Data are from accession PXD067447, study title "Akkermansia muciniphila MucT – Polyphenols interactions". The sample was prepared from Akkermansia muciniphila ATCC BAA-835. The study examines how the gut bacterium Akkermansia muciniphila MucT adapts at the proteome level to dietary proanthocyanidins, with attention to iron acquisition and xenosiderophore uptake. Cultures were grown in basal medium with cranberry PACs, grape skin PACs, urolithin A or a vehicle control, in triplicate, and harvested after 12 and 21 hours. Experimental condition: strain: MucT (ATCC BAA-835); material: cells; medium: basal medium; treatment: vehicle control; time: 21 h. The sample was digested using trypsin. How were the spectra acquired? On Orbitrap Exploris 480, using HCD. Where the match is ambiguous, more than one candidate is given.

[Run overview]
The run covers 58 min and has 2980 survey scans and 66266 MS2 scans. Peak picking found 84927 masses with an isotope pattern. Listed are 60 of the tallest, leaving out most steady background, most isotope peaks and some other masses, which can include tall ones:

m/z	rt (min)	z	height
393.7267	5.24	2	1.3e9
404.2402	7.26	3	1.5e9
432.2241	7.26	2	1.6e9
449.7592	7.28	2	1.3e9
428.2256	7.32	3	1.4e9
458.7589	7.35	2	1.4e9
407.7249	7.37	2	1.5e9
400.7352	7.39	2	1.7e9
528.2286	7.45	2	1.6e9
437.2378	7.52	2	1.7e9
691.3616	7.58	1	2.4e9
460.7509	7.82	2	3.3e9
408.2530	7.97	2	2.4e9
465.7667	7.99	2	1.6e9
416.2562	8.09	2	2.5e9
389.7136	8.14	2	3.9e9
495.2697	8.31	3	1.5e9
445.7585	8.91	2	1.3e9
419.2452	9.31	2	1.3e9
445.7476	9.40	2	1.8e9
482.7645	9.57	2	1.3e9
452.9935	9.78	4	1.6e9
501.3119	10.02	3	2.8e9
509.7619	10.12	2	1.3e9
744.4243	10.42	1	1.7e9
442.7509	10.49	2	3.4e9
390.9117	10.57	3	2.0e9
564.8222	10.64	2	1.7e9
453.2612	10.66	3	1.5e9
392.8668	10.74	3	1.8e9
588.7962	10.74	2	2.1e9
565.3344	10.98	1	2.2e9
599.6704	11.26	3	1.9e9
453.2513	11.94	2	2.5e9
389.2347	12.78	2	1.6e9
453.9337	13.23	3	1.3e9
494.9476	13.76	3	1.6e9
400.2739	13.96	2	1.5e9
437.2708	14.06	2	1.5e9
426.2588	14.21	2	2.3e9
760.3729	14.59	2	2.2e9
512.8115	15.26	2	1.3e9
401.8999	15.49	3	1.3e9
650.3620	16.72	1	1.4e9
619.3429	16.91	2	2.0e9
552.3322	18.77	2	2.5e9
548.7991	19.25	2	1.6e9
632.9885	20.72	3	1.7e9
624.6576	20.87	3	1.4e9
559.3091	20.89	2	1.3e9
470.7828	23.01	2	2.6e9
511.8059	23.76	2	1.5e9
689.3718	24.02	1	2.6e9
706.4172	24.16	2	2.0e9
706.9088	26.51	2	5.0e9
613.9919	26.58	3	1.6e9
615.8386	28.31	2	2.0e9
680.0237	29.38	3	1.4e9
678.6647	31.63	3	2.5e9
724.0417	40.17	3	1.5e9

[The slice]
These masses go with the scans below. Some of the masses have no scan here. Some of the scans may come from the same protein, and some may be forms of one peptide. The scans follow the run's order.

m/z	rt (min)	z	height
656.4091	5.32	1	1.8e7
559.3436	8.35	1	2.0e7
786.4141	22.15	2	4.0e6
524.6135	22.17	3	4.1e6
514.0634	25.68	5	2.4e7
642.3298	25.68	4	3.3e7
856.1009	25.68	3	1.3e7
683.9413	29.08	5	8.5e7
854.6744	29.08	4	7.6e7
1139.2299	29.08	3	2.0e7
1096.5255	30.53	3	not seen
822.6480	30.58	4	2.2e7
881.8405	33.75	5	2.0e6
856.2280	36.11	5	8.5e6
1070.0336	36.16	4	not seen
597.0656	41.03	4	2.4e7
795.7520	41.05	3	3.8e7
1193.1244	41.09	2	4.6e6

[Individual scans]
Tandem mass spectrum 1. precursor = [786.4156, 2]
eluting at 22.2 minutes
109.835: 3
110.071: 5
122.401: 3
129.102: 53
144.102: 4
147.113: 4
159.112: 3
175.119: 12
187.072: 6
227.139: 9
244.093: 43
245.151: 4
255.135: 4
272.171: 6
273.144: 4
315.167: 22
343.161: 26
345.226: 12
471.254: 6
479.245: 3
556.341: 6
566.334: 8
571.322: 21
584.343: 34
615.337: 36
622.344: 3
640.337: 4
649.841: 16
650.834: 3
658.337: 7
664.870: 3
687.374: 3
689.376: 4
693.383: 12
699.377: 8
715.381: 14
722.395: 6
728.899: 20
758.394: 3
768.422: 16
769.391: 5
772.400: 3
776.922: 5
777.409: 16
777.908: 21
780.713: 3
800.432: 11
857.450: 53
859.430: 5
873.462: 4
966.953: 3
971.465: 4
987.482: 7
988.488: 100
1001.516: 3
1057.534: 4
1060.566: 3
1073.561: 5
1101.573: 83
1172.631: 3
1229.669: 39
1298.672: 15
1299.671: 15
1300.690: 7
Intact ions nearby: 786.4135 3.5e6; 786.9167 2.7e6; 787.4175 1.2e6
Annotated peaks:
y9: 988.488
y10: 1101.573
y8: 857.450
b3: 244.093
y11: 1229.669
y11(2+): 615.337
b6: 584.343
b4: 343.161
a4: 315.167
y5: 571.322
parent-17(2+): 777.908
y14(2+): 728.899
parent-18(2+): 777.409
b7: 715.381
y13(2+): 693.383
y3: 345.226
y1: 175.119
y7: 800.432
y6: 699.377
b6-18: 566.334
b5: 471.254
b2: 187.072
y9-17: 971.465
b9: 873.462
b8: 772.400
y12(2+): 664.870
b10: 1001.516
Call: DAGVKIMGTQPEGIR
Confidence in the match: firm, 99%

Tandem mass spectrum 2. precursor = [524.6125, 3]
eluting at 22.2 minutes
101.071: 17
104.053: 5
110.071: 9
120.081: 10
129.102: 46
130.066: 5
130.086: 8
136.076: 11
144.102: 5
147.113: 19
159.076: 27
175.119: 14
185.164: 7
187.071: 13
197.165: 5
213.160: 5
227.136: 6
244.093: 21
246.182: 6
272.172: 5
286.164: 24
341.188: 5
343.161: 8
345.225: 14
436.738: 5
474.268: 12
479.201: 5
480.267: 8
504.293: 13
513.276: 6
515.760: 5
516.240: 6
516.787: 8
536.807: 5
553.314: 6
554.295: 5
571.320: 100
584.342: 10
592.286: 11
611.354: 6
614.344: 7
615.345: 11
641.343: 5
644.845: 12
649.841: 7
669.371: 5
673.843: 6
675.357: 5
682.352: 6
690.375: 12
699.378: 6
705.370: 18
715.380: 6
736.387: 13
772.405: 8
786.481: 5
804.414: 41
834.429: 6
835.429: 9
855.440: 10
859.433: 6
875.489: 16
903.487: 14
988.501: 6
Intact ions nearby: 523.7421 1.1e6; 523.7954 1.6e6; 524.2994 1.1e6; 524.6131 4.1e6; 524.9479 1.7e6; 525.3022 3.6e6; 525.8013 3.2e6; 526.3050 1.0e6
The same neutral mass as scan 1, in a different charge state and at about the same time. Shared peaks include scan 1's b4, b6, b7, b8, y1, y3, y5 and y6.
Annotated peaks:
y5: 571.320
a2: 159.076
y5(2+): 286.164
b3: 244.093
Q immonium: 101.071
y3: 345.225
y1: 175.119
b2: 187.071
y4: 474.268
b9-18: 855.440
b6: 584.342
b8: 772.405
b4: 343.161
y5-18: 553.314
y6-17: 682.352
b7: 715.380
y6: 699.378
y5-17: 554.295
M immonium: 104.053
y6-18(2+): 341.188
Call: DAGVKIMGTQPEGIR
Confidence in the match: firm, 99%
Probable co-eluting peptide: RLAYWNVK (2+, m/z 525.30): y1 147.113, y2 246.182, b4 504.293, b5 690.375, b6 804.414, b7 903.487

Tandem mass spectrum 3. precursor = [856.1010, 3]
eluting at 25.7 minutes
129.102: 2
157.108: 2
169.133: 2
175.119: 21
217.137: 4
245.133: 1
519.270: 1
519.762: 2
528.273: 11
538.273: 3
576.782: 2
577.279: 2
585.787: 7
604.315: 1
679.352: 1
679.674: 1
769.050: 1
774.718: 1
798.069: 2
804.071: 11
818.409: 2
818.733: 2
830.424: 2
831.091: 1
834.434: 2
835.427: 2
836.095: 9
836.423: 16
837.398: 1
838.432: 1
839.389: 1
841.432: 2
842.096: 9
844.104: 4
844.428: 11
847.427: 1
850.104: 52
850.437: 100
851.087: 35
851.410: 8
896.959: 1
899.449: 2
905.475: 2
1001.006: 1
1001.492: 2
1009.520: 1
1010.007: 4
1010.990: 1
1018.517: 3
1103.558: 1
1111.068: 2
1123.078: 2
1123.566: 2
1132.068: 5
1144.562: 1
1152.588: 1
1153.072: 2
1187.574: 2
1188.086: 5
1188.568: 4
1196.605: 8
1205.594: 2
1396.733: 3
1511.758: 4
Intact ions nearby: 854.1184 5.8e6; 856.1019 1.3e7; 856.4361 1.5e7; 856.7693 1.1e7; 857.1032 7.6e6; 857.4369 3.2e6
Annotated peaks:
parent-17(3+): 850.437
parent-18(3+): 850.104
y1: 175.119
y7(2+): 528.273
b20(2+): 1196.605
y8(2+): 585.787
b19(2+): 1132.068
b20-17(2+): 1188.086
a2: 217.137
y16-17(2+): 1010.007
b14: 1511.758
b13: 1396.733
y16(2+): 1018.517
y8-17(2+): 577.279
b19-17(2+): 1123.566
y1-18: 157.108
y6: 899.449
y20(3+): 818.409
b15(2+): 834.434
y8-18(2+): 576.782
y19-17(2+): 1153.072
b20-18(2+): 1187.574
y7-17(2+): 519.762
b19-18(2+): 1123.078
y14(2+): 905.475
b2: 245.133
y14-17(2+): 896.959
y16-18(2+): 1009.520
y7-18(2+): 519.270
y19-18(2+): 1152.588
Call: IMGTQPEGIRLAEDREYFRER
Confidence in the match: good, 90%

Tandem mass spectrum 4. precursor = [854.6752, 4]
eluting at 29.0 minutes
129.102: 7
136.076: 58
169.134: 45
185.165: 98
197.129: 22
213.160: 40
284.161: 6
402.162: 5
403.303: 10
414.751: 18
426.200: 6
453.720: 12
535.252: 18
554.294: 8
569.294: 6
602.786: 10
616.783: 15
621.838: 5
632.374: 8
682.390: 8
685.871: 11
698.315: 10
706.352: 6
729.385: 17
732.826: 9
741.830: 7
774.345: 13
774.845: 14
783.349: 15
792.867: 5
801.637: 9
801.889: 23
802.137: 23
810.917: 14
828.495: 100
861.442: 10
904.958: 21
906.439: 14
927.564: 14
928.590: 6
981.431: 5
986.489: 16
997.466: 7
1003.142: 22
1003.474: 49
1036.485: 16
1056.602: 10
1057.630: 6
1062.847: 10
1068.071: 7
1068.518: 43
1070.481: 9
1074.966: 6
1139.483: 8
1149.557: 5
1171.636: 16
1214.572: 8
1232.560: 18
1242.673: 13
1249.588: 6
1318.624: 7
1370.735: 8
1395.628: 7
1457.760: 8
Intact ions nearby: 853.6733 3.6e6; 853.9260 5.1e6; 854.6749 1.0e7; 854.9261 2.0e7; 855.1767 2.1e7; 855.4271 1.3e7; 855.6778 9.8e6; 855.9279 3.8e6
Annotated peaks:
y7: 828.495
a2: 185.165
Y immonium: 136.076
y27(3+) 13C: 1003.474
internal VP-28: 169.134
y29(3+): 1068.518
b2: 213.160
y29(4+) 13C2: 802.137
y29(4+) 13C: 801.889
internal VP: 197.129
y27(3+): 1003.142
y17(2+): 904.958
y7(2+): 414.751
y14(2+): 729.385
y10: 1171.636
y18(2+): 986.489
y15(2+): 810.917
y8: 927.564
y11: 1242.673
y13(2+): 685.871
y3: 403.303
y16(2+): 861.442
y9: 1056.602
y29(4+): 801.637
y13: 1370.735
internal PVNDKK: 682.390
y14: 1457.760
y5: 632.374
internal PVNDK: 554.294
y1-18: 129.102
internal PVS: 284.161
y22(2+): 1249.588
internal PVND: 426.200
internal PVSGVE: 569.294
y20(2+): 1149.557
y11(2+): 621.838
Call: IVPVSGVEHAEYYYSTYSGAADEVPVNDKKK
Confidence in the match: firm, 99%

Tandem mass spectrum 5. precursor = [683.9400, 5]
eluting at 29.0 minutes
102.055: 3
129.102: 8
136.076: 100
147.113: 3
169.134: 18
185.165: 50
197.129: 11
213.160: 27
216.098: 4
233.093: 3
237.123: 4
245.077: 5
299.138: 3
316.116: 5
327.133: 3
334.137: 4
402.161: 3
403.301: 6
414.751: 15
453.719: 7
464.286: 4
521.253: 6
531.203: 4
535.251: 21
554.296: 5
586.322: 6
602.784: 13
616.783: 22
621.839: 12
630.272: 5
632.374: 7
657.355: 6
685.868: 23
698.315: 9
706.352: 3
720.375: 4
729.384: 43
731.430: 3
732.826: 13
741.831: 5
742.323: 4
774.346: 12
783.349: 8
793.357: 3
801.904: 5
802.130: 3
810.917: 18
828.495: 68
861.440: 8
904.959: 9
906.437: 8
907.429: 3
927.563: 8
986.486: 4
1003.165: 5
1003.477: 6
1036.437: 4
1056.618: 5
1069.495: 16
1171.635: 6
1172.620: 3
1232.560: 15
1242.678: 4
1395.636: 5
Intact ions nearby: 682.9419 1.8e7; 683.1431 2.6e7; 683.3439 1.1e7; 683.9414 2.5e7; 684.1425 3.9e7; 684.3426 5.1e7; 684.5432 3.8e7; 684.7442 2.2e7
Same neutral mass as scan 4, at another charge and at about the same time. The peaks in common include scan 4's y11, y11(2+), y13(2+), y14(2+), y15(2+), y16(2+), y17(2+) and y18(2+).
Annotated peaks:
Y immonium: 136.076
y7: 828.495
a2: 185.165
y14(2+): 729.384
b2: 213.160
y13(2+): 685.868
y15(2+): 810.917
internal VP-28: 169.134
y7(2+): 414.751
y11(2+): 621.839
internal VP: 197.129
y17(2+): 904.959
y1-18: 129.102
y16(2+): 861.440
y8: 927.563
y5: 632.374
y10: 1171.635
y12(2+): 657.355
y10(2+): 586.322
y3: 403.301
internal ADE: 316.116
y15-18(2+): 801.904
internal PVNDK: 554.296
y9: 1056.618
internal DE: 245.077
y8(2+): 464.286
y18(2+): 986.486
y11: 1242.678
y14-18(2+): 720.375
internal SGA: 216.098
internal YY-28: 299.138
internal YY: 327.133
y1: 147.113
E immonium: 102.055
Call: IVPVSGVEHAEYYYSTYSGAADEVPVNDKKK
Confidence in the match: firm, 99%

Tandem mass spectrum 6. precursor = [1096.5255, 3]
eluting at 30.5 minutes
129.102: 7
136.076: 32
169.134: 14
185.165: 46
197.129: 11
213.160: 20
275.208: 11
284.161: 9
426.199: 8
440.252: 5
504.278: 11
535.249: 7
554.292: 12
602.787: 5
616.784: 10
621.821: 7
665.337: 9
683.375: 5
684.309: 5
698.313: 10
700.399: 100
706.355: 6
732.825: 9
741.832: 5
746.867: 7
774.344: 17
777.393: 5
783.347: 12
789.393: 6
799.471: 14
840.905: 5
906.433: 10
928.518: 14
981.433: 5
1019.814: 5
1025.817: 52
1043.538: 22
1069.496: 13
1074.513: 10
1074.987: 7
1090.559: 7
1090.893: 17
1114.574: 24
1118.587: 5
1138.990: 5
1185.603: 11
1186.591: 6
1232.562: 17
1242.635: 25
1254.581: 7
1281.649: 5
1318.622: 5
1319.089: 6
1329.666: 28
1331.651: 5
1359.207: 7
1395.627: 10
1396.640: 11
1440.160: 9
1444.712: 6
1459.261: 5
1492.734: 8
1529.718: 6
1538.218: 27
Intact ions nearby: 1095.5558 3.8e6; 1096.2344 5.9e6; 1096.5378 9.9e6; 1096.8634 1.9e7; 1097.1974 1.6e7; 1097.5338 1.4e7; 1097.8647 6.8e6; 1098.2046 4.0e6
Against scan 5, this peptide measures about 128.11 Da lighter. The peaks in common include scan 5's b2. Shifted by that mass: that scan's y7 to 700.399 (y6 here), y8 to 799.471 (y7 here), y9 to 928.518 (y8 here), y10 to 1043.538 (y9 here), y11 to 1114.574 (y10 here).
Annotated peaks:
y6: 700.399
y28(3+): 1025.817
a2: 185.165
Y immonium: 136.076
y13: 1329.666
y28(2+): 1538.218
y12: 1242.635
y10: 1114.574
y9: 1043.538
b2: 213.160
internal VP-28: 169.134
y7: 799.471
y8: 928.518
internal PVNDK: 554.292
y11: 1185.603
y25(2+): 1396.640
y2: 275.208
y4: 504.278
internal VP: 197.129
y13(2+): 665.337
y26(2+): 1440.160
internal PVS: 284.161
internal PVND: 426.199
y14: 1492.734
y1-18: 129.102
y12(2+): 621.821
y14(2+): 746.867
b13: 1444.712
b12: 1281.649
y6-17: 683.375
y16(2+): 840.905
internal PVSGV: 440.252
b11: 1118.587
Call: IVPVSGVEHAEYYYSTYSGAADEVPVNDKK
Confidence in the match: good, 90%

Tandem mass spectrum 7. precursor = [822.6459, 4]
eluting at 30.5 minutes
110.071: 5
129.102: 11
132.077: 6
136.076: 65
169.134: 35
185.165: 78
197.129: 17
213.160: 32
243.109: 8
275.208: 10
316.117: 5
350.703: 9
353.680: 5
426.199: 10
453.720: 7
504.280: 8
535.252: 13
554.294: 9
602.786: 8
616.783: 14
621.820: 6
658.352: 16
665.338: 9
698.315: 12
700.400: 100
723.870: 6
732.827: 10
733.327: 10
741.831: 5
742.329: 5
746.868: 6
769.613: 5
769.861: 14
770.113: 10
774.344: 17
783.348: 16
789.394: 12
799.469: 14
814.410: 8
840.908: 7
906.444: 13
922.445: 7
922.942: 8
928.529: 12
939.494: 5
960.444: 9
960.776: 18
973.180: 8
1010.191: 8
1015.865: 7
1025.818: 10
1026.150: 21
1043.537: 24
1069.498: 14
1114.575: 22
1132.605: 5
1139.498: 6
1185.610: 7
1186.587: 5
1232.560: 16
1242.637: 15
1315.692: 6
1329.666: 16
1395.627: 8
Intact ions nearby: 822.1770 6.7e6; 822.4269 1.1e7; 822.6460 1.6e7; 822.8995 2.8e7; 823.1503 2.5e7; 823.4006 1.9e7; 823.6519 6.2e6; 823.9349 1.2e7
Same neutral mass as scan 6, at another charge and at about the same time. The peaks in common include that scan's y11, y12, y12(2+), y13, y13(2+), y14(2+), y16(2+) and y28(3+).
Annotated peaks:
y6: 700.400
a2: 185.165
Y immonium: 136.076
internal VP-28: 169.134
b2: 213.160
y9: 1043.537
y10: 1114.575
y28(3+) 13C: 1026.150
y26(3+) 13C: 960.776
internal VP: 197.129
y13: 1329.666
y12: 1242.637
y7: 799.469
y28(4+) 13C: 769.861
y1-18: 129.102
y28(4+) 13C2: 770.113
y2: 275.208
internal PVND: 426.199
y28(3+): 1025.818
y26(3+): 960.444
internal PVNDK: 554.294
y6(2+): 350.703
y13(2+): 665.338
y17(2+) 13C: 922.942
y4: 504.280
y16(2+): 840.908
y11: 1185.610
y17(2+): 922.445
y14(2+): 746.868
y12(2+): 621.820
H immonium: 110.071
internal ADE: 316.117
y28(4+): 769.613
Call: IVPVSGVEHAEYYYSTYSGAADEVPVNDKK
Confidence in the match: good, 90%

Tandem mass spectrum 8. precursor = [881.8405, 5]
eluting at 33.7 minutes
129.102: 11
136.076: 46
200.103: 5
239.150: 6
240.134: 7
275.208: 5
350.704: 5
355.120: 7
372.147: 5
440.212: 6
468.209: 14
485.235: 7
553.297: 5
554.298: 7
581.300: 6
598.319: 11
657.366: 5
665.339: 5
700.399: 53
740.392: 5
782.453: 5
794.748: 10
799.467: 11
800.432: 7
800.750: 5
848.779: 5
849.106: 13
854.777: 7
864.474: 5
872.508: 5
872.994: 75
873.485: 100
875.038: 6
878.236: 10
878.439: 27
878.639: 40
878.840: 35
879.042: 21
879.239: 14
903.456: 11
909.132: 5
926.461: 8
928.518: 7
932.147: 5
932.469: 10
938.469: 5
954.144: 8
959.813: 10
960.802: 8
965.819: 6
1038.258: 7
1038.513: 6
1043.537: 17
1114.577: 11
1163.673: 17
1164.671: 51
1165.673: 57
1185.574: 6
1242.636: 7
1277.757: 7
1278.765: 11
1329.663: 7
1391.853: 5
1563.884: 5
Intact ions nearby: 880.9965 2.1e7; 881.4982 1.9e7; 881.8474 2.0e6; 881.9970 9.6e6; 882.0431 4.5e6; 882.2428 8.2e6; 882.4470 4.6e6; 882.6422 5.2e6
Against scan 6, the neutral mass is about 1117.61 Da heavier. Recurring here: that scan's y6, y7, y8, y9, y10, y12, y13 and y13(2+).
Annotated peaks:
y6: 700.399
Y immonium: 136.076
parent-17(5+) 13C: 878.639
parent-17(5+) 13C2: 878.840
parent-17(5+): 878.439
parent-17(5+) 13C3: 879.042
y9: 1043.537
y10: 1114.577
y1-18: 129.102
y7: 799.467
parent-18(5+): 878.236
b23(3+): 854.777
b2-17: 240.134
b22(3+): 800.432
y13: 1329.663
internal PVNDK: 554.298
y12: 1242.636
y8: 928.518
b2-18: 239.150
y6(2+): 350.704
b12-17(2+): 657.366
b24(3+): 909.132
y7-17: 782.453
y2: 275.208
y13(2+): 665.339
Call: QKDGITATFRIVPVSGVEHAEYYYSTYSGAADEVPVNDKK
Confidence in the match: good, 90%
Probable co-eluting peptide: QAGDLLPTVITVYKDK (2+, m/z 880.99): b2 200.103, b5 485.235, y4 553.297, b6 598.319, y10 1163.673

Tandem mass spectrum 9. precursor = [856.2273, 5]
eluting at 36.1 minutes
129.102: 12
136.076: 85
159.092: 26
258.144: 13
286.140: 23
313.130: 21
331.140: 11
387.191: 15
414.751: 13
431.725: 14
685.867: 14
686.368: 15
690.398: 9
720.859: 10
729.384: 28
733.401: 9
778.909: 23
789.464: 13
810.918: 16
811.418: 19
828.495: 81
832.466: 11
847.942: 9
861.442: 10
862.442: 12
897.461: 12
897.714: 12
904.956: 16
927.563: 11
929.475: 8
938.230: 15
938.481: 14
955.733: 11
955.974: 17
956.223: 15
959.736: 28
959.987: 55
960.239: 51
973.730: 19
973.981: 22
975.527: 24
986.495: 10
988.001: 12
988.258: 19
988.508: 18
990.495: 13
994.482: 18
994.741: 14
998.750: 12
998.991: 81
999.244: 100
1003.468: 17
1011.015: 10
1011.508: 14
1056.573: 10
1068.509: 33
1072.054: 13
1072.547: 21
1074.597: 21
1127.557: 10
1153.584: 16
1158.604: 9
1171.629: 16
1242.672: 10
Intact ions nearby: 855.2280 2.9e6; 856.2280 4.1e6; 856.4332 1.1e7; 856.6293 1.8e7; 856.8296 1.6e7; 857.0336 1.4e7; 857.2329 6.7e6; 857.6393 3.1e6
Relative to scan 4, the neutral mass is about 861.43 Da heavier. The peaks in common include scan 4's y11, y13(2+), y14(2+), y15(2+), y16(2+), y17(2+), y18(2+) and y29(3+). Moved by the same mass: scan 4's b2 to 1074.597 (b10 here).
Annotated peaks:
Y immonium: 136.076
y7: 828.495
y29(3+): 1068.509
y14(2+): 729.384
b9: 975.527
b3: 286.140
b10: 1074.597
b20(2+) 13C: 1072.547
y15(2+) 13C: 811.418
y17(2+): 904.956
b21(2+): 1153.584
y15(2+): 810.918
b4: 387.191
y13(2+) 13C: 686.368
b8(2+): 431.725
y13(2+): 685.867
b20(2+): 1072.054
y7(2+): 414.751
a3: 258.144
y1-18: 129.102
b8: 862.442
y8: 927.563
y16(2+): 861.442
y11: 1242.672
y18(2+): 986.495
Call: DGITATFRIVPVSGVEHAEYYYSTYSGAADEVPVNDKKK
Confidence in the match: good, 90%

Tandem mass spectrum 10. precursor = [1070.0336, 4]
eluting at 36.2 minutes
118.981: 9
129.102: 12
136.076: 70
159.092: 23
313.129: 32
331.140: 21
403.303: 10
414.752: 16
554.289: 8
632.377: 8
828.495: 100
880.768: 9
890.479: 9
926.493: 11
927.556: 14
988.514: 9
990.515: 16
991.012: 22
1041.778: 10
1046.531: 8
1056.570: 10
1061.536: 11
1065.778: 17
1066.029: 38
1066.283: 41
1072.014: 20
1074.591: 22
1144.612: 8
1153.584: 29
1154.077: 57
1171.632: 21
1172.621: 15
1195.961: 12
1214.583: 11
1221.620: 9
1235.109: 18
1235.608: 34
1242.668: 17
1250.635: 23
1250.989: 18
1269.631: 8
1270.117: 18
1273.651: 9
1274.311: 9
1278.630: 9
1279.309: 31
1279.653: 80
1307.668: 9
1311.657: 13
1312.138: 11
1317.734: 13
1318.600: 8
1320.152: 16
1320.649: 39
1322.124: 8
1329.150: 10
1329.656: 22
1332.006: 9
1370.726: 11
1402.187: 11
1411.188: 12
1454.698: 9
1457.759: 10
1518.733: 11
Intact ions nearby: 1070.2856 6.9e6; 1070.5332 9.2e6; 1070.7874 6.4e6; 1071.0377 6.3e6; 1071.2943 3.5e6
Same neutral mass as scan 9, in a different charge state and at about the same time. Recurring here: that scan's b10, b21(2+), y7, y7(2+), y8 and y11.
Annotated peaks:
y7: 828.495
Y immonium: 136.076
b21(2+) 13C: 1154.077
parent-17(4+) 13C2: 1066.283
b24-17(2+): 1320.649
parent-17(4+) 13C: 1066.029
b22(2+) 13C: 1235.608
b21(2+): 1153.584
b19(2+) 13C: 991.012
b10: 1074.591
b24(2+) 13C: 1329.656
b11: 1171.632
b23-17(2+): 1270.117
b22(2+): 1235.109
parent-17(4+): 1065.778
y11: 1242.668
y7(2+): 414.752
b24-18(2+): 1320.152
b19(2+): 990.515
y8: 927.556
y1-18: 129.102
b25-17(2+): 1402.187
y13: 1370.726
y14: 1457.759
b24(2+): 1329.150
b10-18: 1056.570
y3: 403.303
b17(2+): 890.479
b23(2+): 1278.630
b23-18(2+): 1269.631
y5: 632.377
Call: DGITATFRIVPVSGVEHAEYYYSTYSGAADEVPVNDKKK
Confidence in the match: good, 90%

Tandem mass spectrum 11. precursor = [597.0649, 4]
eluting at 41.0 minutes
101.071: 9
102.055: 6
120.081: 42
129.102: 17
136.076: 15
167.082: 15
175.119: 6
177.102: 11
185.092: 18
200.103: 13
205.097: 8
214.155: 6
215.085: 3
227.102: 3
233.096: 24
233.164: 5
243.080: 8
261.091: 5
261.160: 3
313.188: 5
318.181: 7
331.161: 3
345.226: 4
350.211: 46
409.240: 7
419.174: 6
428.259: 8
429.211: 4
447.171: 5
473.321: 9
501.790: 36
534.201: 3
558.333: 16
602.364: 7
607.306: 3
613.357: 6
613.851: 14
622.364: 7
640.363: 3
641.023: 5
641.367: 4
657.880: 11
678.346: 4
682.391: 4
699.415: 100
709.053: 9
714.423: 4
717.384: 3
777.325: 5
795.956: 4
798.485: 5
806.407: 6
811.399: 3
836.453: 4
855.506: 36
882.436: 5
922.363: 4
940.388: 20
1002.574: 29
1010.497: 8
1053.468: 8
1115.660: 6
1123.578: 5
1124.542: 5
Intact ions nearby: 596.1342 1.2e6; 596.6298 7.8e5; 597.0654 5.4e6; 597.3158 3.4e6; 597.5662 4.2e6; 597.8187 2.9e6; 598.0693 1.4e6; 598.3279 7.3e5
Annotated peaks:
y6: 699.415
y6(2+): 350.211
F immonium: 120.081
y9(2+): 501.790
y8: 855.506
y9: 1002.574
a2: 233.096
b8-18: 940.388
y10(2+): 558.333
Y immonium: 136.076
y11-17(2+): 613.851
internal AQ: 200.103
y12(2+): 657.880
internal GF-28: 177.102
Q immonium: 101.071
y4: 473.321
y19(3+): 709.053
b9-18: 1053.468
b2-18: 243.080
y8(2+): 428.259
internal GF: 205.097
y11(2+): 622.364
y5: 602.364
internal IFG: 318.181
y10: 1115.660
y11-18(2+): 613.357
a1: 102.055
y1: 175.119
y7: 798.485
b4-18: 447.171
b7-18: 777.325
b2: 261.091
y17(3+): 641.023
internal LAQ: 313.188
internal IF-28: 233.164
y3: 345.226
y14(2+): 795.956
y13(2+): 714.423
y6-17: 682.391
internal IF: 261.160
internal PE: 227.102
b5-18: 534.201
internal SDK: 331.161
Call: EMGFSDKYLAQIFGVPEKAVR
Confidence in the match: firm, 99%

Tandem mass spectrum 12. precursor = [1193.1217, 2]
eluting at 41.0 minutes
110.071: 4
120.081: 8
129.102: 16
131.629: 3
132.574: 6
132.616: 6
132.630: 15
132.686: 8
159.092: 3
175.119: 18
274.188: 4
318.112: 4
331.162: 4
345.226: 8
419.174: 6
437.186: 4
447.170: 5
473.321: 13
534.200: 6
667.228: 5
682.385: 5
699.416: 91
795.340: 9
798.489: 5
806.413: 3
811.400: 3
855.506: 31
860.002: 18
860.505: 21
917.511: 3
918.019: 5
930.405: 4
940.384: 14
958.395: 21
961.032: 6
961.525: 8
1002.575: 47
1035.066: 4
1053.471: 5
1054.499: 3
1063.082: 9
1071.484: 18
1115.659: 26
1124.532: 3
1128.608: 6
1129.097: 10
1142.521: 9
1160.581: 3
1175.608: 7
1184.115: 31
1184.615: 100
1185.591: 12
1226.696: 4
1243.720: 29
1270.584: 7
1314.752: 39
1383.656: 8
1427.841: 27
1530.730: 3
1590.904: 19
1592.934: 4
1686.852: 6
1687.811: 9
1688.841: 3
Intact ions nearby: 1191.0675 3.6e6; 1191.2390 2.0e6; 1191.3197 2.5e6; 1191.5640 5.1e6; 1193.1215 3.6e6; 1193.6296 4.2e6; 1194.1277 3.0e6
The same neutral mass as scan 11, at another charge and at about the same time. The peaks in common include scan 11's y1, y3, y4, y6, y7, y8, y9 and y10.
Annotated peaks:
parent-17(2+): 1184.615
y6: 699.416
y9: 1002.575
y12: 1314.752
y8: 855.506
parent-18(2+): 1184.115
y11: 1243.720
y13: 1427.841
y10: 1115.659
y15(2+) 13C: 860.505
b8: 958.395
y14: 1590.904
y1: 175.119
y15(2+): 860.002
b9: 1071.484
b8-18: 940.384
y4: 473.321
b10: 1142.521
y19(2+): 1063.082
b7: 795.340
b12: 1383.656
F immonium: 120.081
y17(2+) 13C: 961.525
y3: 345.226
b11: 1270.584
y17(2+): 961.032
y20(2+): 1128.608
b5-18: 534.200
b9-18: 1053.471
y7: 798.489
b4-18: 447.170
y16(2+) 13C: 918.019
y6-17: 682.385
a8: 930.405
internal SDK: 331.162
b3: 318.112
y11-17: 1226.696
y2: 274.188
b13: 1530.730
y16(2+): 917.511
Call: EMGFSDKYLAQIFGVPEKAVR
Confidence in the match: firm, 99%

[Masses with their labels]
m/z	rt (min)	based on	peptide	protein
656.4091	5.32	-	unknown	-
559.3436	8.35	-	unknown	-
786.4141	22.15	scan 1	DAGVKIMGTQPEGIR	carB
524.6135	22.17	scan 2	DAGVKIMGTQPEGIR	carB
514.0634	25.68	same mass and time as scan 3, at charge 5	IMGTQPEGIRLAEDREYFRER	carB
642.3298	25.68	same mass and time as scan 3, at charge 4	IMGTQPEGIRLAEDREYFRER	carB
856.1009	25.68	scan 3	IMGTQPEGIRLAEDREYFRER	carB
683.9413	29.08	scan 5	IVPVSGVEHAEYYYSTYSGAADEVPVNDKKK	carB
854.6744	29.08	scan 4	IVPVSGVEHAEYYYSTYSGAADEVPVNDKKK	carB
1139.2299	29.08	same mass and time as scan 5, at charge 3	IVPVSGVEHAEYYYSTYSGAADEVPVNDKKK	carB
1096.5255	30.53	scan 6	IVPVSGVEHAEYYYSTYSGAADEVPVNDKK	carB
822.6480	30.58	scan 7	IVPVSGVEHAEYYYSTYSGAADEVPVNDKK	carB
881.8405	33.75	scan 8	QKDGITATFRIVPVSGVEHAEYYYSTYSGAADEVPVNDKK	carB
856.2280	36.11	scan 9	DGITATFRIVPVSGVEHAEYYYSTYSGAADEVPVNDKKK	carB
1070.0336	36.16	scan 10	DGITATFRIVPVSGVEHAEYYYSTYSGAADEVPVNDKKK	carB
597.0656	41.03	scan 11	EMGFSDKYLAQIFGVPEKAVR	carB
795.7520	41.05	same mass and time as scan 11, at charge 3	EMGFSDKYLAQIFGVPEKAVR	carB
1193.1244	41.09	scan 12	EMGFSDKYLAQIFGVPEKAVR	carB

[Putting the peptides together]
- Scans 1, 2, 3, 4, 5, 6, 7, 8, 9, 10, 11 and 12: 7 peptides of Carbamoyl phosphate synthase large chain (carB, B2UPH5). These scans cover residues 490-510, 514-554 and 649-674 of its 1064 residues.